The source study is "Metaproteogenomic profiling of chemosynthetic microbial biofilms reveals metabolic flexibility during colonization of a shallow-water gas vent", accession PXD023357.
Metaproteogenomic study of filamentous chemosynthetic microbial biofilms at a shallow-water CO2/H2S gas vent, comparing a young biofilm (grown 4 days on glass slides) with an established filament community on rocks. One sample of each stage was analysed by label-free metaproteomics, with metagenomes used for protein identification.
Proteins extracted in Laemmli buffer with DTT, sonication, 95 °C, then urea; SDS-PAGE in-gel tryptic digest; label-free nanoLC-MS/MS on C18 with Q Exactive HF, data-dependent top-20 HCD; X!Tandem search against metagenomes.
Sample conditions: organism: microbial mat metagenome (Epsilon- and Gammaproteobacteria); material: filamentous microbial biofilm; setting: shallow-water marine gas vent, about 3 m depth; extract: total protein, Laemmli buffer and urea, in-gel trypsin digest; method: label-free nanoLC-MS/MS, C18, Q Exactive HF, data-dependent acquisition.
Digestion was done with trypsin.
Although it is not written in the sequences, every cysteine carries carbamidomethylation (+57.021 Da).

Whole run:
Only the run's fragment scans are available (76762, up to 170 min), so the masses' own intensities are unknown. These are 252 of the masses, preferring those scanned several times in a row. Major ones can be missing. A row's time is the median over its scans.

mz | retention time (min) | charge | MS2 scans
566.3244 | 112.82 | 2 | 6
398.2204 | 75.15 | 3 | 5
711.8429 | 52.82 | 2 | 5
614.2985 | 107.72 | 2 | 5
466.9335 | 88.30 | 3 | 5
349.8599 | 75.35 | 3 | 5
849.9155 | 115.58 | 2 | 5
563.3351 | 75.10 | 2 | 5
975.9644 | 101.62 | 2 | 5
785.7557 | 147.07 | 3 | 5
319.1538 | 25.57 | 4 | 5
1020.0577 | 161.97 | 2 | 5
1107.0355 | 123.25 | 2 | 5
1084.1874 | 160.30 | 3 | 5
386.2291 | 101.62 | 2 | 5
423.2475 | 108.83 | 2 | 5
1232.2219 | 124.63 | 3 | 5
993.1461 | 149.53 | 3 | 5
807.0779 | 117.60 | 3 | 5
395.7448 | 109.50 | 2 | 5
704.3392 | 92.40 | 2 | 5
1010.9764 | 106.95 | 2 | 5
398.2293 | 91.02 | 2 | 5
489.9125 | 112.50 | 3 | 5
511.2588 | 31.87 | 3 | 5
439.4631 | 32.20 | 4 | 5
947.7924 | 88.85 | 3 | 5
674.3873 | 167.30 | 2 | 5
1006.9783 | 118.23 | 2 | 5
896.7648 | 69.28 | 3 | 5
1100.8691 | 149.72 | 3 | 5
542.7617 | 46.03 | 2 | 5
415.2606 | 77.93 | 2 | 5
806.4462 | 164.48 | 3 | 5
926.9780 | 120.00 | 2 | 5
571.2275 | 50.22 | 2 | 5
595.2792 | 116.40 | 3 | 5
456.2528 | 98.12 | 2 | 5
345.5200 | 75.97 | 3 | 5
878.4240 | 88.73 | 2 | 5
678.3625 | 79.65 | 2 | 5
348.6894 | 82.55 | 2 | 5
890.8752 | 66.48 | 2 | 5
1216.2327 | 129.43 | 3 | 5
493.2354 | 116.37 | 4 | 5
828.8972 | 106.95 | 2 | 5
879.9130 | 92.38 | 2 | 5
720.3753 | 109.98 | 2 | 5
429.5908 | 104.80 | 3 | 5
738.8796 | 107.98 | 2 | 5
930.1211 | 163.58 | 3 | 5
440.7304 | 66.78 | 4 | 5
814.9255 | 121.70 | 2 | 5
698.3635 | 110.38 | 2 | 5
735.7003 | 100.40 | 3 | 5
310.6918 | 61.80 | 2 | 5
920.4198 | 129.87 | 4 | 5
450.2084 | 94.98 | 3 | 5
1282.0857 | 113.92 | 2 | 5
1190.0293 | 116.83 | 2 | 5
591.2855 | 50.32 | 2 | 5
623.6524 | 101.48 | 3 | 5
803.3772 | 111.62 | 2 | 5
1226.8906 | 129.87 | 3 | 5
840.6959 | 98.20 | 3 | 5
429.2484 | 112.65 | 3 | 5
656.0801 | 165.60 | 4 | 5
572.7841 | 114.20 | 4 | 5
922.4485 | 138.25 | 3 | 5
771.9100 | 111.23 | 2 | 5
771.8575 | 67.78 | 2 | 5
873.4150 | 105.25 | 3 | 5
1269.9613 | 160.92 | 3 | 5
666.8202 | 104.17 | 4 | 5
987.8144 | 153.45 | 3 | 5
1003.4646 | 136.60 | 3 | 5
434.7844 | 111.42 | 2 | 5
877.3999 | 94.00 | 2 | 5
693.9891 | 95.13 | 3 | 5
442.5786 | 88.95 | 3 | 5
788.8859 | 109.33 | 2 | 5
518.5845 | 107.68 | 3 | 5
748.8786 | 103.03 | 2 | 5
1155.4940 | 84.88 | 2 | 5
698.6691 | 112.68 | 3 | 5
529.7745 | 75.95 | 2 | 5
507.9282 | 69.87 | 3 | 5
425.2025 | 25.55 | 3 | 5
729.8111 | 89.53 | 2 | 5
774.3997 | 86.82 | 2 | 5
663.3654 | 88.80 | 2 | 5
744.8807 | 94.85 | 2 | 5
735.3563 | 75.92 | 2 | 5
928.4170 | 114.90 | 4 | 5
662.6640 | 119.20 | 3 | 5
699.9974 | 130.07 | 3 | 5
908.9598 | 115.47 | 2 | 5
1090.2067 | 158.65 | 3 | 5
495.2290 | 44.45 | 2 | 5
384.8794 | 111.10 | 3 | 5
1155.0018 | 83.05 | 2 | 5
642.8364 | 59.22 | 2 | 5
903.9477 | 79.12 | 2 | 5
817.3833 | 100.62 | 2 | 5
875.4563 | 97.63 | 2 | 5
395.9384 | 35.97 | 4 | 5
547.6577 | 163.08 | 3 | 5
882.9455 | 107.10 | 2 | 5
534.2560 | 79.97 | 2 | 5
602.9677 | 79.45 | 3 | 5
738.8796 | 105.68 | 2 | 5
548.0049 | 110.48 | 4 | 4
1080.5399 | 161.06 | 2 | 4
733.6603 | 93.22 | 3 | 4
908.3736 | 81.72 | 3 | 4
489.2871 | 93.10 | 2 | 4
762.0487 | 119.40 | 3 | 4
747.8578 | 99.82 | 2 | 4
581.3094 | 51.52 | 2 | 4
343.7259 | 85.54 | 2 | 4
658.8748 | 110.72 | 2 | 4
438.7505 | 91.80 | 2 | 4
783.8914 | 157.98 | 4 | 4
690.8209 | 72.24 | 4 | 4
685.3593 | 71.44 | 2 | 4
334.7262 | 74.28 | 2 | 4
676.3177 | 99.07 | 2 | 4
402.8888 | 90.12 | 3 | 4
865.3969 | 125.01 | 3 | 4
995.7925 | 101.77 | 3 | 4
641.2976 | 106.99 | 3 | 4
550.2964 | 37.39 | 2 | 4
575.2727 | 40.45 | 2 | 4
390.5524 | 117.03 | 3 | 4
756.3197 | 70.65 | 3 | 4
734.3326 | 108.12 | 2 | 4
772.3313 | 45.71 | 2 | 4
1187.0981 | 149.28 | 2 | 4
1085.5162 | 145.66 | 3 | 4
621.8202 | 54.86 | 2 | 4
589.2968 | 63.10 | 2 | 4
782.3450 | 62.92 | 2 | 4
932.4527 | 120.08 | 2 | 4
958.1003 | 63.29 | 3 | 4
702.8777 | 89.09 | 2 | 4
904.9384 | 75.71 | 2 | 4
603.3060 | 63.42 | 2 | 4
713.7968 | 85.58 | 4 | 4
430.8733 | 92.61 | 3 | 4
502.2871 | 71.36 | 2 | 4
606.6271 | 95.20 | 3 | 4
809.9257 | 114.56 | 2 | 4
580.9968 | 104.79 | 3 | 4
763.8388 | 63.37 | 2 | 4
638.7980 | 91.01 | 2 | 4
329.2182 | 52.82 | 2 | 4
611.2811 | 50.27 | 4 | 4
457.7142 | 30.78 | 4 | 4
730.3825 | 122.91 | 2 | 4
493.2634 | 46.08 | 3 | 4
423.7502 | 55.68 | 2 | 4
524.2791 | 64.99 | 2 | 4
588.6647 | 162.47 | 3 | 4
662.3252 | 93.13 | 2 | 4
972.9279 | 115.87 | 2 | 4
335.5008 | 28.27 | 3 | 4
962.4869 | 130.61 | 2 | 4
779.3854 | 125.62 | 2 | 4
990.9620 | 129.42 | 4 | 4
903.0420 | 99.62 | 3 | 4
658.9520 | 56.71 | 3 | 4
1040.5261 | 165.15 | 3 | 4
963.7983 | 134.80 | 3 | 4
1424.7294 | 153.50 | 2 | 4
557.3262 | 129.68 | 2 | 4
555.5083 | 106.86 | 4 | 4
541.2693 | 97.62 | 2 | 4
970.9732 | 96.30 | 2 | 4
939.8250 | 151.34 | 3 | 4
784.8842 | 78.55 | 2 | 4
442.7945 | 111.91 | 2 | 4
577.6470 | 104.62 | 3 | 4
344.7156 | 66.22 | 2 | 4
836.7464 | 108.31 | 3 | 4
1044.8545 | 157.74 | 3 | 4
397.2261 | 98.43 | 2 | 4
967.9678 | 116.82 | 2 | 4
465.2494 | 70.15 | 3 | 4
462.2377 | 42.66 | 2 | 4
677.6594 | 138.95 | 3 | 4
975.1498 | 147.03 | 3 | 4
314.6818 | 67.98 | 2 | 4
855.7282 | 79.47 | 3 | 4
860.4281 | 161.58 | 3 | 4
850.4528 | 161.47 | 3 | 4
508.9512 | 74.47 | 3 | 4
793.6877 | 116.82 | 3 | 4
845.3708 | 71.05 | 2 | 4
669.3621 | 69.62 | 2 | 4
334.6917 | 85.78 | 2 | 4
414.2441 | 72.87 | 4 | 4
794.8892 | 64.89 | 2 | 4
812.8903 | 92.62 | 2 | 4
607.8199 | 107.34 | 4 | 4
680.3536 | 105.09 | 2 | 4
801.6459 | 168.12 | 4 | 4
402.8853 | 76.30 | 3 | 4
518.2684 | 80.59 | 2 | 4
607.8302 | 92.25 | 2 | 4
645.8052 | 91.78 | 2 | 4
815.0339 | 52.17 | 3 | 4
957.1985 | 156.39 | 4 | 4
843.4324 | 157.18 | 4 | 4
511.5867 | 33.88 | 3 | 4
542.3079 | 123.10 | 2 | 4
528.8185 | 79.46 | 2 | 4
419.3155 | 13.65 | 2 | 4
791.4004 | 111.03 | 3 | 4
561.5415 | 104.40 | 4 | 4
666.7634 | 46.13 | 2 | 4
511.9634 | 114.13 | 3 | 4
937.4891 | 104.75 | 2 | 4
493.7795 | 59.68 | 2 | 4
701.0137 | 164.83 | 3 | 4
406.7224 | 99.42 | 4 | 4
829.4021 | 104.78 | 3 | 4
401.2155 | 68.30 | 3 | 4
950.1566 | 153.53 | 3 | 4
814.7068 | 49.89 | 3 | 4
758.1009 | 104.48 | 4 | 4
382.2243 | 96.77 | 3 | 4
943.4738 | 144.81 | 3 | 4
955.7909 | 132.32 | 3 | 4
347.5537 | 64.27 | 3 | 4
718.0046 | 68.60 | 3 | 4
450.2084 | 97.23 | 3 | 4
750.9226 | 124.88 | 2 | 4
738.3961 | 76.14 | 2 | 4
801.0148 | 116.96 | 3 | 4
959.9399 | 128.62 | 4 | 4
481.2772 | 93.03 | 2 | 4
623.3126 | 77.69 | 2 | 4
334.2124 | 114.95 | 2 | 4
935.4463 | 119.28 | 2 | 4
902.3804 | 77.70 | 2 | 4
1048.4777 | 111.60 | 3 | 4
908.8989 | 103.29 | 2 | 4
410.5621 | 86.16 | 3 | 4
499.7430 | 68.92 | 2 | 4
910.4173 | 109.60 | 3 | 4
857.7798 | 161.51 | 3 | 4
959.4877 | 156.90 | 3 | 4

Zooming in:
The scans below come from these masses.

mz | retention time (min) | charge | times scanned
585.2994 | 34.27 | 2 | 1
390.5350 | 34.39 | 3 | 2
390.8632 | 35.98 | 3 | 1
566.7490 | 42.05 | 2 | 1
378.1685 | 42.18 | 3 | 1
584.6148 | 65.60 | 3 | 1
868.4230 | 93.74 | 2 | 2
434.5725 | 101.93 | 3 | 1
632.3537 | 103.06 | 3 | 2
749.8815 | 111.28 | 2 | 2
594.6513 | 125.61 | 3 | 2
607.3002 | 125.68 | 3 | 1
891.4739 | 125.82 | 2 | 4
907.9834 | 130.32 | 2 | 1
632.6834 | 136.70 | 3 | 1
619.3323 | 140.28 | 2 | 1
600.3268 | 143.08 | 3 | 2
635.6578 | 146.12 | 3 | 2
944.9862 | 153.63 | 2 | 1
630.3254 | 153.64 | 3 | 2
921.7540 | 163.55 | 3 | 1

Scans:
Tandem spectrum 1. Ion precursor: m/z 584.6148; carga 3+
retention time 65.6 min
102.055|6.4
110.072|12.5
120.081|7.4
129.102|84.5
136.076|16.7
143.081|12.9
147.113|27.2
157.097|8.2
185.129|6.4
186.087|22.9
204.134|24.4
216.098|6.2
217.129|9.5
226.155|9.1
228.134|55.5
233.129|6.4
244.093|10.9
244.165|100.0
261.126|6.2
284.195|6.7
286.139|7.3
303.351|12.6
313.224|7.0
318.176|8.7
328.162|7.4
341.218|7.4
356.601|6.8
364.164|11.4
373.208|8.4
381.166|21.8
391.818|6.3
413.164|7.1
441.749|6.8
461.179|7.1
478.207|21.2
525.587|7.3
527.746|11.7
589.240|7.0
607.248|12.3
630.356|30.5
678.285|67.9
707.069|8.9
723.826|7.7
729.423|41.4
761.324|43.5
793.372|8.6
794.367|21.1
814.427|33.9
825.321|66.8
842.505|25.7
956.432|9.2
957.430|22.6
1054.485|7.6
Fragment matches: 147.113 (y_1), 204.134 (y_2), 364.164 (y_3), 478.207 (y_4), 607.248 (y_5), 678.285 (y_6), 825.321 (y_7), 413.164 (y_7++), 814.427 (b_7), 129.102 (y_1-H2O), 461.179 (y_4-NH3), 589.240 (y_5-H2O), 761.324 (y_7-CH4SO), 381.166 (y_7-CH4SO++), 102.055 (Imm-E)
Rank 1: LKDTLNEIM[+15.9949]AENCGK [firm, 99%]

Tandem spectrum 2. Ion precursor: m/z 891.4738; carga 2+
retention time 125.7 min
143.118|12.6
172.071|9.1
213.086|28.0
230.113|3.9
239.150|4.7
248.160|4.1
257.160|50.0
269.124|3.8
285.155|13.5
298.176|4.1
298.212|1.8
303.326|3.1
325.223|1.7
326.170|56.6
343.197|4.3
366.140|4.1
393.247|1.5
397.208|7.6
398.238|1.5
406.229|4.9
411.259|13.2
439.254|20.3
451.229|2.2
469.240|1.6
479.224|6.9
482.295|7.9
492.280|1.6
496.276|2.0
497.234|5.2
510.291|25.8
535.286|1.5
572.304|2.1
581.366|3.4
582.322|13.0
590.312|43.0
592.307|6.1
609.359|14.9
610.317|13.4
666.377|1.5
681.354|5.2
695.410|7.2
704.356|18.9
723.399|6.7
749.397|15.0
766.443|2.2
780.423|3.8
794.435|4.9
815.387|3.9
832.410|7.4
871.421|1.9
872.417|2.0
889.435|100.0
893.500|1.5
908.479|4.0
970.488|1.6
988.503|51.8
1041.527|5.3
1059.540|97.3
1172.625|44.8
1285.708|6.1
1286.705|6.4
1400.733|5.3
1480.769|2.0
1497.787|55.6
Fragment matches: 248.160 (y_2), 406.229 (y_4), 590.312 (y_6), 704.356 (y_7), 832.410 (y_8), 889.435 (y_9), 988.503 (y_10), 1059.540 (y_11), 1172.625 (y_12), 1285.708 (y_13), 1400.733 (y_14), 1497.787 (y_15), 749.397 (y_15++), 172.071 (b_3), 285.155 (b_4), 497.234 (b_6), 610.317 (b_7), 723.399 (b_8), 794.435 (b_9), 893.500 (b_10), 572.304 (y_6-H2O), 815.387 (y_8-NH3), 871.421 (y_9-H2O), 970.488 (y_10-H2O), 1041.527 (y_11-H2O), 1480.769 (y_15-NH3), 479.224 (b_6-H2O), 592.307 (b_7-H2O), 257.160 (a_4), 469.240 (a_6), 582.322 (a_7), 695.410 (a_8), 766.443 (a_9), 213.086 (int PD), 298.212 (int LIA), 326.170 (int IPD), 439.254 (int IPDL), 510.291 (int PDLIA), 609.359 (int PDLIAV), 872.417 (y_9-H2O M+1), 1286.705 (y_13 M+1)
Rank 1: GGGIPDLIAVGQNPSGTTK [firm, 99%]

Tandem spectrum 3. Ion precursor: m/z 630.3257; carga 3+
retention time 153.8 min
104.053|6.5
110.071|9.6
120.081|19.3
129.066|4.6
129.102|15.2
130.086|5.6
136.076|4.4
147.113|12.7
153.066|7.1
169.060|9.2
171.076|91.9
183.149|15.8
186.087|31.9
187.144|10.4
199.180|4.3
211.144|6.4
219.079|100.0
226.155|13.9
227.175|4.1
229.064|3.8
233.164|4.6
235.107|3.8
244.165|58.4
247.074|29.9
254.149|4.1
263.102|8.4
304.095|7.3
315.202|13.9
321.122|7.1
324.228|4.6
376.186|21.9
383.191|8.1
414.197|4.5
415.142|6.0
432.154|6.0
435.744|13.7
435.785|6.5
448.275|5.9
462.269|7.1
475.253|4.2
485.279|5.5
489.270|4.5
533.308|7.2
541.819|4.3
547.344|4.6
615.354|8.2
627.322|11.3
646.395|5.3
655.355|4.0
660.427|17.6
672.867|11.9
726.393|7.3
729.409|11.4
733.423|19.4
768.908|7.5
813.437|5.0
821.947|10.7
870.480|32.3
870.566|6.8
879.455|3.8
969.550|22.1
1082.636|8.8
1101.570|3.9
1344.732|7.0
Fragment matches: 147.113 (y_1), 244.165 (y_2), 315.202 (y_3), 462.269 (y_4), 533.308 (y_5), 646.395 (y_6), 733.423 (y_7), 870.480 (y_8), 435.744 (y_8++), 969.550 (y_9), 485.279 (y_9++), 1082.636 (y_10), 541.819 (y_10++), 615.354 (y_11++), 1344.732 (y_12), 672.867 (y_12++), 729.409 (y_13++), 821.947 (y_15++), 247.074 (b_2), 304.095 (b_3), 432.154 (b_4), 129.102 (y_1-H2O), 130.086 (y_1-NH3), 226.155 (y_2-H2O), 813.437 (y_15-NH3++), 229.064 (b_2-H2O), 219.079 (a_2), 186.087 (int GQ), 235.107 (int DF-CO), 263.102 (int DF), 376.186 (int IDF), 414.197 (int GQID), 475.253 (int DFIV), 489.270 (int IDFI), 104.053 (Imm-M), 110.071 (Imm-H), 120.081 (Imm-F)
Rank 1: DMGQIDFIVHSIAFAPK [firm, 99%]

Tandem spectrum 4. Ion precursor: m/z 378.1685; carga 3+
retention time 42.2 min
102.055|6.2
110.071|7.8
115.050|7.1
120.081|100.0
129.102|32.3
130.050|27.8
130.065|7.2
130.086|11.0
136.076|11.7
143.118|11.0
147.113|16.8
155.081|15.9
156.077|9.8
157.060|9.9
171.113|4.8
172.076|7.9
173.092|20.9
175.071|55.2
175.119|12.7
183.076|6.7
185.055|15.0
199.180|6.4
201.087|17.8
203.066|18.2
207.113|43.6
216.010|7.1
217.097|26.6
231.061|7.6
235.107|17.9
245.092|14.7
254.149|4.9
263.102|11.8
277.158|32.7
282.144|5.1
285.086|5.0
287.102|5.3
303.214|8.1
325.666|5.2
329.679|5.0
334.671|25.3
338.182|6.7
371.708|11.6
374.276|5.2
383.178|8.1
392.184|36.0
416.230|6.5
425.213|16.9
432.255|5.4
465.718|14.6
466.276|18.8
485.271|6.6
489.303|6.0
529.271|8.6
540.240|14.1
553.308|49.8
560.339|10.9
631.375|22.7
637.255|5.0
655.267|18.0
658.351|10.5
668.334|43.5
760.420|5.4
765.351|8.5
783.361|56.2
Fragment matches: 147.113 (y_1), 303.214 (y_2), 466.276 (y_3), 553.308 (y_4), 277.158 (y_4++), 668.334 (y_5), 334.671 (y_5++), 783.361 (y_6), 392.184 (y_6++), 465.718 (y_7++), 203.066 (b_2), 129.102 (y_1-H2O), 130.086 (y_1-NH3), 325.666 (y_5-H2O++), 765.351 (y_6-H2O), 383.178 (y_6-H2O++), 185.055 (b_2-H2O), 175.071 (a_2), 207.113 (int SF-CO), 217.097 (int SF-H2O), 231.061 (int DD), 235.107 (int SF), 263.102 (int FD), 120.081 (Imm-F), 136.076 (Imm-Y)
Rank 1: DSFDDSYRK [firm, 99%]

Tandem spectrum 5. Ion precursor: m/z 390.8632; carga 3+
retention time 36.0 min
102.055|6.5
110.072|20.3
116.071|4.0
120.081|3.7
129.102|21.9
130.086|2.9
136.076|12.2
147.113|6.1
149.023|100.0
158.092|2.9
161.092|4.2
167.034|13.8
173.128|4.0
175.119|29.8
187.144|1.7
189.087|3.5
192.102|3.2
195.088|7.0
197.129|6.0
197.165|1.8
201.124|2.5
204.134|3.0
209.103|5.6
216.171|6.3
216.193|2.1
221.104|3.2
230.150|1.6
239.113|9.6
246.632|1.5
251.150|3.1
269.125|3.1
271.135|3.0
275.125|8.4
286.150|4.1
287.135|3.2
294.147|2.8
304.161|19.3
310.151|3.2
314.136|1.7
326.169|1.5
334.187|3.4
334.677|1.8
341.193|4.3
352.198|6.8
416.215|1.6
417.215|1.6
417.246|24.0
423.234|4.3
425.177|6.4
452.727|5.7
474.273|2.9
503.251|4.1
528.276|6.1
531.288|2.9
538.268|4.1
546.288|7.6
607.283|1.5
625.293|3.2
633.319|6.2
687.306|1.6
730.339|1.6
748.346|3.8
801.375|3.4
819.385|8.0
Fragment matches: 175.119 (y_1), 304.161 (y_2), 417.246 (y_3), 546.288 (y_4), 633.319 (y_5), 748.346 (y_6), 819.385 (y_7), 352.198 (b_3), 423.234 (b_4), 625.293 (b_6), 158.092 (y_1-NH3), 286.150 (y_2-H2O), 287.135 (y_2-NH3), 528.276 (y_4-H2O), 730.339 (y_6-H2O), 801.375 (y_7-H2O), 197.129 (b_2-H2O), 334.187 (b_3-H2O), 607.283 (b_6-H2O), 187.144 (a_2), 310.151 (int THA), 425.177 (int THAN[+0.9840]), 102.055 (Imm-E), 110.072 (Imm-H)
Rank 1: LTHAN[+0.9840]SEIER [firm, 99%]

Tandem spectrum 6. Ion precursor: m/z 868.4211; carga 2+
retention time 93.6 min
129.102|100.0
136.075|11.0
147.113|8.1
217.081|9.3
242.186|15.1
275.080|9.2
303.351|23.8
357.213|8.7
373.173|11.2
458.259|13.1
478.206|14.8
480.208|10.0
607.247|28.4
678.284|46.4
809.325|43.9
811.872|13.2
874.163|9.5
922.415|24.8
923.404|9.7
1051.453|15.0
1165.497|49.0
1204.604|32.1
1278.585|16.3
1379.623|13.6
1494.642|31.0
Relative to scan 1, the neutral mass is about 15.99 Da lighter. Recurring here: scan 1's y_1, y_4, y_5 and y_6. Shifted by that mass: scan 1's y_7 to 809.325.
Fragment matches: 147.113 (y_1), 478.206 (y_4), 607.247 (y_5), 678.284 (y_6), 809.325 (y_7), 922.415 (y_8), 1051.453 (y_9), 1165.497 (y_10), 1278.585 (y_11), 1379.623 (y_12), 1494.642 (y_13), 811.872 (y_14++), 242.186 (b_2), 357.213 (b_3), 458.259 (b_4), 129.102 (y_1-H2O), 217.081 (int DT), 275.080 (int NC)
Rank 1: LKDTLNEIMAENCGK [firm, 99%]

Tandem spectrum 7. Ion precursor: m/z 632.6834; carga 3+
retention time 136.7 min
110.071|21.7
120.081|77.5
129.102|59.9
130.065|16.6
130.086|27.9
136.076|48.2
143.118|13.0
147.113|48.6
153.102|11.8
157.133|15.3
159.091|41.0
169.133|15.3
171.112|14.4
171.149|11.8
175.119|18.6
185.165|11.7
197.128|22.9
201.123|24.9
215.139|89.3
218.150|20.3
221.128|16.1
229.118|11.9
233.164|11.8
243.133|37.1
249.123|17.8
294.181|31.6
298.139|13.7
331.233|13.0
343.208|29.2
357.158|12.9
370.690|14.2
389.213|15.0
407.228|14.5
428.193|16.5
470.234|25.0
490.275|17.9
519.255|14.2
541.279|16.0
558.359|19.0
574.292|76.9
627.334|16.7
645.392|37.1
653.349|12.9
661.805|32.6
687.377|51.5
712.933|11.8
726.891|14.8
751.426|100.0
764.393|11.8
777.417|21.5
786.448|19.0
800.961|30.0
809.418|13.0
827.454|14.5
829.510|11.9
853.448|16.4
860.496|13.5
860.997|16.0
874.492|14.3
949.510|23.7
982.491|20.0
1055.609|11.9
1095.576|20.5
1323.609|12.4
Fragment matches: 147.113 (y_1), 218.150 (y_2), 389.213 (y_4), 574.292 (y_6), 687.377 (y_7), 786.448 (y_8), 949.510 (y_9), 726.891 (y_13++), 777.417 (y_14++), 243.133 (b_2), 129.102 (y_1-H2O), 130.086 (y_1-NH3), 201.123 (y_2-NH3), 874.492 (y_16-H2O++), 215.139 (a_2), 120.081 (Imm-F), 136.076 (Imm-Y)
Rank 1: EIVTFLDKYVIGQGNAK at M+1 [firm, 99%]

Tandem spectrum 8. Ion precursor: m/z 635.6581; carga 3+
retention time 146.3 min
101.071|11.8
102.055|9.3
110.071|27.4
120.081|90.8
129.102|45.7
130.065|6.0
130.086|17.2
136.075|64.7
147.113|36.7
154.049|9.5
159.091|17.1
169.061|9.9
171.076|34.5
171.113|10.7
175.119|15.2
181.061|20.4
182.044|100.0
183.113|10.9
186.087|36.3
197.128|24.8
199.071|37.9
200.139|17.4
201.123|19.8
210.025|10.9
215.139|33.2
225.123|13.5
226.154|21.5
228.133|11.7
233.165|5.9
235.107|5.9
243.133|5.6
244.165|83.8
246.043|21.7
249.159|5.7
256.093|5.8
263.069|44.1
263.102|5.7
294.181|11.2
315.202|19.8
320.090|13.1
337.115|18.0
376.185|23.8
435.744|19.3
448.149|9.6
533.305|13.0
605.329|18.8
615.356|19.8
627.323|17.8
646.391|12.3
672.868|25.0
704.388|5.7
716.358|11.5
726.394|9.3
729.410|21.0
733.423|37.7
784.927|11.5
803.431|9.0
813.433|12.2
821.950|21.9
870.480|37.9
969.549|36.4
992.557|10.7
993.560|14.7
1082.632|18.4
Relative to scan 3, this peptide measures about 16.00 Da heavier. Recurring here: scan 3's y_8, y_8++, y_9, y_10, y_11++, y_12++, y_13++ and y_15++. Shifted by that mass: scan 3's b_2 to 263.069, b_3 to 320.090, b_4 to 448.149.
Fragment matches: 147.113 (y_1), 244.165 (y_2), 315.202 (y_3), 533.305 (y_5), 646.391 (y_6), 733.423 (y_7), 870.480 (y_8), 435.744 (y_8++), 969.549 (y_9), 1082.632 (y_10), 615.356 (y_11++), 672.868 (y_12++), 729.410 (y_13++), 821.950 (y_15++), 263.069 (b_2), 320.090 (b_3), 448.149 (b_4), 129.102 (y_1-H2O), 130.086 (y_1-NH3), 226.154 (y_2-H2O), 784.927 (y_14-NH3++), 813.433 (y_15-NH3++), 199.071 (b_2-CH4SO), 256.093 (b_3-CH4SO), 183.113 (int SI-H2O), 186.087 (int GQ), 201.123 (int SI), 235.107 (int DF-CO), 263.102 (int DF), 376.185 (int IDF), 101.071 (Imm-Q), 110.071 (Imm-H), 120.081 (Imm-F)
Rank 1: DM[+15.9949]GQIDFIVHSIAFAPK [firm, 99%]

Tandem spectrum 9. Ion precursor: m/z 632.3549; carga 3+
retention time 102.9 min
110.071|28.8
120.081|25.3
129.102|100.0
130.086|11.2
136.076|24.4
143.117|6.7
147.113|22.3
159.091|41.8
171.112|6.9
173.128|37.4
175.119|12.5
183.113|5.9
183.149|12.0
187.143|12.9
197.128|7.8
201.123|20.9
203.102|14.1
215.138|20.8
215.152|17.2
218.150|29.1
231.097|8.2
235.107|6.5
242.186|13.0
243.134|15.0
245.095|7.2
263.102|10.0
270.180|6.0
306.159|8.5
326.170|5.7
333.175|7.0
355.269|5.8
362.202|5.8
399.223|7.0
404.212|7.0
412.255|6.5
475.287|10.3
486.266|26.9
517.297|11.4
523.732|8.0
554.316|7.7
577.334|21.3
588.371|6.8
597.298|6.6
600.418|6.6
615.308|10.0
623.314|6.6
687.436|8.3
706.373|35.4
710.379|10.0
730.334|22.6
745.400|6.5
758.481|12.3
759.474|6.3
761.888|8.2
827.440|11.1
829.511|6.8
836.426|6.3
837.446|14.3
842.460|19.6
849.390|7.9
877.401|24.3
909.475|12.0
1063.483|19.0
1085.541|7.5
Fragment matches: 147.113 (y_1), 218.150 (y_2), 333.175 (y_3), 404.212 (y_4), 517.297 (y_5), 745.400 (y_7), 842.460 (y_8), 1085.541 (y_10), 706.373 (y_13++), 827.440 (y_15++), 242.186 (b_2), 355.269 (b_3), 129.102 (y_1-H2O), 130.086 (y_1-NH3), 201.123 (y_2-NH3), 761.888 (y_14-H2O++), 326.170 (int PLD)
Rank 1: LKLEPTKENPLDIADAK [firm, 99%]
Likely co-fragmented peptide: FDGNAAVILNTK, charge 2, m/z 631.84; its peaks: 263.102 (b_2), 362.202 (y_3), 475.287 (y_4), 588.371 (y_5), 687.436 (y_6), 829.511 (y_8)

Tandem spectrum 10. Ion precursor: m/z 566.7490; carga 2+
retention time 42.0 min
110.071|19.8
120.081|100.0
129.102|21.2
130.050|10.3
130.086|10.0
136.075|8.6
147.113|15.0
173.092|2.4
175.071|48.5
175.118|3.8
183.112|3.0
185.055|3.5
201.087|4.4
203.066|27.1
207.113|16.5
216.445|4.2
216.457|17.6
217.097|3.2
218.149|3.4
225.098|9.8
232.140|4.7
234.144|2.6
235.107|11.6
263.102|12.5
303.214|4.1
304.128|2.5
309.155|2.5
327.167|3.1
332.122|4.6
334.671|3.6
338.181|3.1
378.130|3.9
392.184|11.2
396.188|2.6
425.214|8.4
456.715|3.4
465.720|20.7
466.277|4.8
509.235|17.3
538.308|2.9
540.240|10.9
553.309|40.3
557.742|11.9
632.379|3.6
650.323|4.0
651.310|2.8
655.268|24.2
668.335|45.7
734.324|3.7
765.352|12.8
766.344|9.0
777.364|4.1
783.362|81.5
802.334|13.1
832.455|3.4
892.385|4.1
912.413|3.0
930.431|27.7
Same neutral mass as scan 4, in a different charge state and at about the same time. The peaks in common include scan 4's y_2, y_3, y_4, y_5, y_5++, y_6, y_6++ and y_7++.
Fragment matches: 147.113 (y_1), 303.214 (y_2), 466.277 (y_3), 553.309 (y_4), 668.335 (y_5), 334.671 (y_5++), 783.362 (y_6), 392.184 (y_6++), 930.431 (y_7), 465.720 (y_7++), 509.235 (y_8++), 203.066 (b_2), 129.102 (y_1-H2O), 130.086 (y_1-NH3), 650.323 (y_5-H2O), 651.310 (y_5-NH3), 765.352 (y_6-H2O), 912.413 (y_7-H2O), 456.715 (y_7-H2O++), 185.055 (b_2-H2O), 332.122 (b_3-H2O), 175.071 (a_2), 557.742 (prec-H2O++), 207.113 (int SF-CO), 217.097 (int SF-H2O), 235.107 (int SF), 263.102 (int FD), 378.130 (int FDD), 120.081 (Imm-F), 136.075 (Imm-Y)
Rank 1: DSFDDSYRK [firm, 99%]

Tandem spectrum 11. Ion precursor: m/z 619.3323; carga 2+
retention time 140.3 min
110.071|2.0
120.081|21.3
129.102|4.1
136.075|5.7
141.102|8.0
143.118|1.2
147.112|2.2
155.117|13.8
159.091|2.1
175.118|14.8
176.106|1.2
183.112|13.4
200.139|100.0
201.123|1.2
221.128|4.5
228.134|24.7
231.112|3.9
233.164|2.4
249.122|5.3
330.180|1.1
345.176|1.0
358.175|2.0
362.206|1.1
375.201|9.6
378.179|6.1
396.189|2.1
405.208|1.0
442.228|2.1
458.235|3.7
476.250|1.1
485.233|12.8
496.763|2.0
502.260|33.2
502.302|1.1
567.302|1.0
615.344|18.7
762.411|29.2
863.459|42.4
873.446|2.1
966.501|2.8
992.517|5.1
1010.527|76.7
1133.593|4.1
Fragment matches: 175.118 (y_1), 405.208 (y_3), 502.260 (y_4), 615.344 (y_5), 762.411 (y_6), 863.459 (y_7), 1010.527 (y_8), 228.134 (b_2), 375.201 (b_3), 476.250 (b_4), 485.233 (y_4-NH3), 992.517 (y_8-H2O), 496.763 (y_8-H2O++), 358.175 (b_3-NH3), 458.235 (b_4-H2O), 200.139 (a_2), 221.128 (int FT-CO), 231.112 (int FT-H2O), 249.122 (int FT), 362.206 (int IFT), 378.179 (int FTF-H2O), 396.189 (int FTF), 120.081 (Imm-F)
Rank 1: NIFTFLPTER [firm, 99%]

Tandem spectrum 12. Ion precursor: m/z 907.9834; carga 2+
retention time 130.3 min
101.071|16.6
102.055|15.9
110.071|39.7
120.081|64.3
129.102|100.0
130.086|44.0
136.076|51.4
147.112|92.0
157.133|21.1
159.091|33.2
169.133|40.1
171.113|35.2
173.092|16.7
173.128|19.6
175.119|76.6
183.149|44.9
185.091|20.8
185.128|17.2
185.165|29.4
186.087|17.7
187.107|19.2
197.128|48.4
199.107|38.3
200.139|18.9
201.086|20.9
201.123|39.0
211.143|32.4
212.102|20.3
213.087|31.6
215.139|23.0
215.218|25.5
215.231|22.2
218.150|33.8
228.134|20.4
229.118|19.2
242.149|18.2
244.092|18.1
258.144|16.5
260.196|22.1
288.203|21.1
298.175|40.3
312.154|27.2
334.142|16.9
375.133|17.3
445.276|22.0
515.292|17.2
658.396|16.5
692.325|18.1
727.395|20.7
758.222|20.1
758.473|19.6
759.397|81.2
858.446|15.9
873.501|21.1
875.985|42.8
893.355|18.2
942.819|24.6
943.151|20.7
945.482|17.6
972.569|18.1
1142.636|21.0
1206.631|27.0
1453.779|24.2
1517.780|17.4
Fragment matches: no assignments
Rank 1: no reliable match

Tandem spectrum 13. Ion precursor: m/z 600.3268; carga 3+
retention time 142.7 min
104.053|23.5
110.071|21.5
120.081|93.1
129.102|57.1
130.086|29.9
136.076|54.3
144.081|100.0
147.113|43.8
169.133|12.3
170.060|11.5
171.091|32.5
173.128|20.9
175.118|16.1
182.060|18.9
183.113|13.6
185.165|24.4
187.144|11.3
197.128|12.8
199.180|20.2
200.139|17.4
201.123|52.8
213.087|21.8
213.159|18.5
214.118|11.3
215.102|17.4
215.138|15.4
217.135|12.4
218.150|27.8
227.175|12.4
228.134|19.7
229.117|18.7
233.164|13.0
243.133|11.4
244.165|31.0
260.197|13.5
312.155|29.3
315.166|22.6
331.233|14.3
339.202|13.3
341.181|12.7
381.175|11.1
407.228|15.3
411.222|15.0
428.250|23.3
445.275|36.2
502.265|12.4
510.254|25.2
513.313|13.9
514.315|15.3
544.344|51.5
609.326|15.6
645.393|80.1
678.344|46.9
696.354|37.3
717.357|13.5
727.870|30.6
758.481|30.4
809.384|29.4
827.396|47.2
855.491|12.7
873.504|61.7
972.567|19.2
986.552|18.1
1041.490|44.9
Fragment matches: no assignments
Rank 1: not identified

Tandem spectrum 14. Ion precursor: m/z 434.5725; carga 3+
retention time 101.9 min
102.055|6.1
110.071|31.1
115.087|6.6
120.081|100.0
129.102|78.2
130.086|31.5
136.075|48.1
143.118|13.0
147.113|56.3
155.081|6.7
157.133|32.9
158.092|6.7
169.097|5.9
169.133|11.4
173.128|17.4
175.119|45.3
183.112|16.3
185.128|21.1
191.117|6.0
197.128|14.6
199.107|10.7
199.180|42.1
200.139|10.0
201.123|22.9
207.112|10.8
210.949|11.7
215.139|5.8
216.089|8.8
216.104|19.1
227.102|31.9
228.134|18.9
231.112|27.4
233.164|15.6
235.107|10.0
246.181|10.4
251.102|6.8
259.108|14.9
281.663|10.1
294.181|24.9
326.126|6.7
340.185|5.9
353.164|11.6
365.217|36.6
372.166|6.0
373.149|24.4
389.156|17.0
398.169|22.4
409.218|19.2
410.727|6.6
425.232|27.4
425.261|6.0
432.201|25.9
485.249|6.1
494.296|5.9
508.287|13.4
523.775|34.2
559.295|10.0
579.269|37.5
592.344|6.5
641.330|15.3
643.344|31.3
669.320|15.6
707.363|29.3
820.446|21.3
Fragment matches: 175.119 (y_1), 432.201 (y_3), 579.269 (y_4), 707.363 (y_5), 820.446 (y_6), 410.727 (y_6++), 523.775 (y_8++), 559.295 (y_9++), 185.128 (b_2), 158.092 (y_1-NH3), 157.133 (a_2), 340.185 (int PEI), 102.055 (Imm-E), 120.081 (Imm-F)
Rank 1: IAAPEIKFPCR [firm, 99%]

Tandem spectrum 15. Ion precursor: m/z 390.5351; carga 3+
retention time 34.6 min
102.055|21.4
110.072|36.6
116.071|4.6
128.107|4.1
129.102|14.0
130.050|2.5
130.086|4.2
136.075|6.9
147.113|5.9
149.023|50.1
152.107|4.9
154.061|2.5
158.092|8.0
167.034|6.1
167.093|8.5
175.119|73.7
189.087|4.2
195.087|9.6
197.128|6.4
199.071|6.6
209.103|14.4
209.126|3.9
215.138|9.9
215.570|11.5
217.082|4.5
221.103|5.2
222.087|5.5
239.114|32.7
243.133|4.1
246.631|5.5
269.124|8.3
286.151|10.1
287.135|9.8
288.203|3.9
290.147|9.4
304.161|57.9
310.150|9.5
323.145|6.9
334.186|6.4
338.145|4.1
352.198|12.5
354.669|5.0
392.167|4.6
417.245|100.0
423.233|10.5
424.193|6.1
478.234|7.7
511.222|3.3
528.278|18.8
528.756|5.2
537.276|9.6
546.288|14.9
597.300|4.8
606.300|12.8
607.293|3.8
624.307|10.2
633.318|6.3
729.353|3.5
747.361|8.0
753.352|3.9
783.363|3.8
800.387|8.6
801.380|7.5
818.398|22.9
Compared with scan 5, this peptide measures about 0.98 Da lighter. Recurring here: that scan's b_3, b_4, y_1, y_2, y_3, y_4 and y_5. Moved by the same mass: scan 5's b_6 to 624.307, y_6 to 747.361, y_7 to 818.398.
Fragment matches: 175.119 (y_1), 304.161 (y_2), 417.245 (y_3), 209.126 (y_3++), 546.288 (y_4), 633.318 (y_5), 747.361 (y_6), 818.398 (y_7), 478.234 (y_8++), 528.756 (y_9++), 215.138 (b_2), 352.198 (b_3), 423.233 (b_4), 537.276 (b_5), 624.307 (b_6), 753.352 (b_7), 158.092 (y_1-NH3), 286.151 (y_2-H2O), 287.135 (y_2-NH3), 528.278 (y_4-H2O), 729.353 (y_6-H2O), 800.387 (y_7-H2O), 801.380 (y_7-NH3), 197.128 (b_2-H2O), 334.186 (b_3-H2O), 606.300 (b_6-H2O), 189.087 (int SE-CO), 199.071 (int SE-H2O), 209.103 (int HA), 217.082 (int SE), 221.103 (int TH-H2O), 239.114 (int TH), 243.133 (int EI), 310.150 (int THA), 323.145 (int HAN), 424.193 (int THAN), 102.055 (Imm-E), 110.072 (Imm-H)
Rank 1: LTHANSEIER [firm, 99%]

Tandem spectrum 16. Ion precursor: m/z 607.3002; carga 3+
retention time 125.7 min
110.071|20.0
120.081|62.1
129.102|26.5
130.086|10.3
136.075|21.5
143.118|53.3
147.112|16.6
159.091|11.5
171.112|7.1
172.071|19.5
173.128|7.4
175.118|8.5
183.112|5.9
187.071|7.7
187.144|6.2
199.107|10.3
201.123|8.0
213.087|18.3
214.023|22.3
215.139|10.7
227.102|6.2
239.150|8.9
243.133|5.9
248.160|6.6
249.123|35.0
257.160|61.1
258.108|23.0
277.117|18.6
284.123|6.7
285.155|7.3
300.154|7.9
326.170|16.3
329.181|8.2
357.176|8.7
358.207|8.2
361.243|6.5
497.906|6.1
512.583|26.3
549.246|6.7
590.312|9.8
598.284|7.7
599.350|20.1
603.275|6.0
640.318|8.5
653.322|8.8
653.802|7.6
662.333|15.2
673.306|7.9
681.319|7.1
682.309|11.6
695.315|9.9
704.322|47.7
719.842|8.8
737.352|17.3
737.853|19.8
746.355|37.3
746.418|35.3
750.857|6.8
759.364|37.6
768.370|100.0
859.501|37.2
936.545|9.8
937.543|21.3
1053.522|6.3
Fragment matches: no assignments
Rank 1: no peptide assigned

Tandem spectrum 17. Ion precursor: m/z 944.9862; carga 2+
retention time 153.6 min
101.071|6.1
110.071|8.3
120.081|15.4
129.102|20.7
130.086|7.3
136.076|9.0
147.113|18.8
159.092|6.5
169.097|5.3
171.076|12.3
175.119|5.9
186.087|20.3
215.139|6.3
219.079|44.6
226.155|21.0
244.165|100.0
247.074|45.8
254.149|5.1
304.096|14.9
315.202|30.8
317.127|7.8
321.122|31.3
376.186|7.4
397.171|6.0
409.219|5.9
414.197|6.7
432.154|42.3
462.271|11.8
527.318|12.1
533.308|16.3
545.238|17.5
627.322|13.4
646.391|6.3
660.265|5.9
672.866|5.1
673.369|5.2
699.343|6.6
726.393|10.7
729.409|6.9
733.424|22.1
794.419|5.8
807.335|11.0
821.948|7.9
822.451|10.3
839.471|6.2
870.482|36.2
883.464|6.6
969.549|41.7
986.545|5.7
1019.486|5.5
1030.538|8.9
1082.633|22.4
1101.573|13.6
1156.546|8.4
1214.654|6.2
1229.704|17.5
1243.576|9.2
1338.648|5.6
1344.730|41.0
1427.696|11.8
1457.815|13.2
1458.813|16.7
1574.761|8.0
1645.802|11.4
The same neutral mass as scan 3, at another charge and at about the same time. Shared peaks include scan 3's y_7, y_8, y_9, y_10, y_12, y_12++, y_13++ and y_15++.
Fragment matches: 147.113 (y_1), 244.165 (y_2), 315.202 (y_3), 462.271 (y_4), 533.308 (y_5), 646.391 (y_6), 733.424 (y_7), 870.482 (y_8), 969.549 (y_9), 1082.633 (y_10), 1229.704 (y_11), 1344.730 (y_12), 672.866 (y_12++), 1457.815 (y_13), 729.409 (y_13++), 821.948 (y_15++), 247.074 (b_2), 304.096 (b_3), 432.154 (b_4), 545.238 (b_5), 660.265 (b_6), 807.335 (b_7), 1019.486 (b_9), 1156.546 (b_10), 1243.576 (b_11), 1427.696 (b_13), 1574.761 (b_14), 1645.802 (b_15), 129.102 (y_1-H2O), 130.086 (y_1-NH3), 226.155 (y_2-H2O), 1338.648 (b_12-H2O), 219.079 (a_2), 169.097 (int AP), 186.087 (int GQ), 317.127 (int MGQ), 376.186 (int IDF), 409.219 (int HSIA), 414.197 (int GQID), 101.071 (Imm-Q), 110.071 (Imm-H), 120.081 (Imm-F), 673.369 (y_12++ M+1), 822.451 (y_15++ M+1), 1458.813 (y_13 M+1)
Rank 1: DMGQIDFIVHSIAFAPK [firm, 99%]

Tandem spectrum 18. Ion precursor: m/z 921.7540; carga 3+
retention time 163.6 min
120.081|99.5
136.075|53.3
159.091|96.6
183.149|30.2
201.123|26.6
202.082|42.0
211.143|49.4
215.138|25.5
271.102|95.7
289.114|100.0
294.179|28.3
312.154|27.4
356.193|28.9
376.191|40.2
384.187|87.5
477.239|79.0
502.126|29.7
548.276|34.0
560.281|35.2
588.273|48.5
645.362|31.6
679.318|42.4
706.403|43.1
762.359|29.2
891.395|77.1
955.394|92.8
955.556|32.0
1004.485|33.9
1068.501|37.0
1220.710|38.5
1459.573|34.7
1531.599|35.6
Fragment matches: 376.191 (y_4), 477.239 (y_5), 548.276 (y_6), 679.318 (y_7), 955.394 (y_9), 1459.573 (y_13), 202.082 (b_2), 289.114 (b_3), 588.273 (b_5), 891.395 (y_9-CH4SO), 1004.485 (y_10-CH4SO), 271.102 (b_3-H2O), 384.187 (b_4-H2O), 560.281 (a_5), 183.149 (int PL-CO), 201.123 (int SL), 211.143 (int PL), 215.138 (int LT), 645.362 (int PLTYGL), 136.075 (Imm-Y), 159.091 (Imm-W)
Rank 1: SNSLWPLTYGLACCAIEM[+15.9949]MATGGSR at M+1 [fair, 80%]; or SNSLWPLTYGLACCAIEM[+15.9949]MASGASR at M+1 [speculative, 10%]

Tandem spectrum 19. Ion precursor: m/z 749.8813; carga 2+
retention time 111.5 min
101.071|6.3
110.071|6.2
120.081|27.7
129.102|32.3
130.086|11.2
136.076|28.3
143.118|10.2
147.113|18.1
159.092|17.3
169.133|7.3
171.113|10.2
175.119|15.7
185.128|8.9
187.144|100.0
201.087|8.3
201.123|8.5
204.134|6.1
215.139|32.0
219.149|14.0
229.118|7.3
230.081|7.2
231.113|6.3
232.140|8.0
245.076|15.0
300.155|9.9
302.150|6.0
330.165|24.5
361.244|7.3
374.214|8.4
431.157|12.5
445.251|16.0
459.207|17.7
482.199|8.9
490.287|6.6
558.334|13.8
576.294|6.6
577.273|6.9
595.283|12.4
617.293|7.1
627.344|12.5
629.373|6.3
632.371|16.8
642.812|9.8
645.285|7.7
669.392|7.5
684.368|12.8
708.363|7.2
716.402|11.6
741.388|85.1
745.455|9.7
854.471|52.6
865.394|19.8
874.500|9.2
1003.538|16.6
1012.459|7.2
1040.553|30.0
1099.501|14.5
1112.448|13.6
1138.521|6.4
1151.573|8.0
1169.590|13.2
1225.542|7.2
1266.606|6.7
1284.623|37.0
Fragment matches: 147.113 (y_1), 361.244 (y_3), 490.287 (y_4), 627.344 (y_5), 684.368 (y_6), 741.388 (y_7), 854.471 (y_8), 1040.553 (y_9), 1169.590 (y_10), 1284.623 (y_11), 642.812 (y_11++), 215.139 (b_2), 330.165 (b_3), 459.207 (b_4), 645.285 (b_5), 1138.521 (b_10), 129.102 (y_1-H2O), 130.086 (y_1-NH3), 1151.573 (y_10-H2O), 576.294 (y_10-H2O++), 1266.606 (y_11-H2O), 187.144 (a_2), 617.293 (a_5), 143.118 (int LG-CO), 171.113 (int LG), 201.123 (int LD-CO), 229.118 (int LD), 245.076 (int DE), 431.157 (int DEW), 110.071 (Imm-H), 159.092 (Imm-W)
Rank 1: TLDEWLGGHETLK [firm, 99%]

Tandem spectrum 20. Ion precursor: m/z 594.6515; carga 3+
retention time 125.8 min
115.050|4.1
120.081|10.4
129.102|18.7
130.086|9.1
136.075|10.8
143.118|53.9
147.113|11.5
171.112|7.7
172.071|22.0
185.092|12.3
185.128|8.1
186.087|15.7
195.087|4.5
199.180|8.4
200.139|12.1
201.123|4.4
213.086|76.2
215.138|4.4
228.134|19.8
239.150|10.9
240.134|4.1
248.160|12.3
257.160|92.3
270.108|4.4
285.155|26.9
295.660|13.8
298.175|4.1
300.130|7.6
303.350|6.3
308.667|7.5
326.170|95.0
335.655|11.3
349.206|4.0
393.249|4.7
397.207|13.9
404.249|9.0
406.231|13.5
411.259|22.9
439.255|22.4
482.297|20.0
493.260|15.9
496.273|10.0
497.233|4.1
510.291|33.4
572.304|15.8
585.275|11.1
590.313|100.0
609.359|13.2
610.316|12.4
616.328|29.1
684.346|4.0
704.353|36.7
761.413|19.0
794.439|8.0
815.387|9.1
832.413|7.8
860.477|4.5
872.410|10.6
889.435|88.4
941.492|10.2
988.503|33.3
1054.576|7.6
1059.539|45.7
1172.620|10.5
Same neutral mass as scan 2, at another charge and at about the same time. Shared peaks include that scan's y_4, y_6, y_7, y_8, y_9, y_10, y_11 and y_12.
Fragment matches: 147.113 (y_1), 248.160 (y_2), 349.206 (y_3), 406.231 (y_4), 493.260 (y_5), 590.313 (y_6), 295.660 (y_6++), 704.353 (y_7), 832.413 (y_8), 889.435 (y_9), 988.503 (y_10), 1059.539 (y_11), 1172.620 (y_12), 115.050 (b_2), 172.071 (b_3), 285.155 (b_4), 497.233 (b_6), 610.316 (b_7), 794.439 (b_9), 129.102 (y_1-H2O), 130.086 (y_1-NH3), 572.304 (y_6-H2O), 815.387 (y_8-NH3), 872.410 (y_9-NH3), 257.160 (a_4), 143.118 (int GI-CO), 171.112 (int GI), 185.092 (int PS), 185.128 (int IA), 186.087 (int GQ), 213.086 (int PD), 228.134 (int GGI), 300.130 (int GQN), 326.170 (int IPD), 439.255 (int IPDL), 510.291 (int PDLIA), 609.359 (int PDLIAV)
Rank 1: GGGIPDLIAVGQNPSGTTK [firm, 99%]

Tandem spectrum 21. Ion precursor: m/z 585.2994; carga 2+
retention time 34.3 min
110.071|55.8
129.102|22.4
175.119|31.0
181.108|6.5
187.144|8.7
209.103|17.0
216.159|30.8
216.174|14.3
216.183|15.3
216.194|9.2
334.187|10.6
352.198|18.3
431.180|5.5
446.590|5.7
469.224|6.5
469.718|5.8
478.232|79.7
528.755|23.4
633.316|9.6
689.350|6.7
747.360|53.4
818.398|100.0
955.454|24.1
Same neutral mass as scan 15, in a different charge state and at about the same time. The peaks in common include that scan's b_3, y_1, y_5, y_6, y_7, y_8++ and y_9++.
Fragment matches: 175.119 (y_1), 633.316 (y_5), 747.360 (y_6), 818.398 (y_7), 955.454 (y_8), 478.232 (y_8++), 528.755 (y_9++), 352.198 (b_3), 469.224 (y_8-H2O++), 469.718 (y_8-NH3++), 334.187 (b_3-H2O), 187.144 (a_2), 181.108 (int HA-CO), 209.103 (int HA), 110.071 (Imm-H)
Rank 1: LTHANSEIER [firm, 99%]

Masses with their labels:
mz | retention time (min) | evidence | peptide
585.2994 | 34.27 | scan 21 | LTHANSEIER
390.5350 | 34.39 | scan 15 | LTHANSEIER
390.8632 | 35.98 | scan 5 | LTHAN[+0.9840]SEIER
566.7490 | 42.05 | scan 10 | DSFDDSYRK
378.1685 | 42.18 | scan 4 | DSFDDSYRK
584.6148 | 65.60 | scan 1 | LKDTLNEIM[+15.9949]AENCGK
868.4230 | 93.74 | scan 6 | LKDTLNEIMAENCGK
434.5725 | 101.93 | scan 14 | IAAPEIKFPCR
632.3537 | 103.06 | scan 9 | LKLEPTKENPLDIADAK
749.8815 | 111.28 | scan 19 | TLDEWLGGHETLK
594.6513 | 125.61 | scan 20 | GGGIPDLIAVGQNPSGTTK
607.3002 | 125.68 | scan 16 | unlabelled
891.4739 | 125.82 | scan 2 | GGGIPDLIAVGQNPSGTTK
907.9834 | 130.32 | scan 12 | unlabelled
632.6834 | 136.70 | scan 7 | EIVTFLDKYVIGQGNAK at M+1
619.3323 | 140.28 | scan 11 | NIFTFLPTER
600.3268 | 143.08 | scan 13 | unlabelled
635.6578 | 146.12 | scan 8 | DM[+15.9949]GQIDFIVHSIAFAPK
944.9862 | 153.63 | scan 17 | DMGQIDFIVHSIAFAPK
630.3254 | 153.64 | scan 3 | DMGQIDFIVHSIAFAPK
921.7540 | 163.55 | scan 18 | SNSLWPLTYGLACCAIEM[+15.9949]MATGGSR at M+1 (uncertain)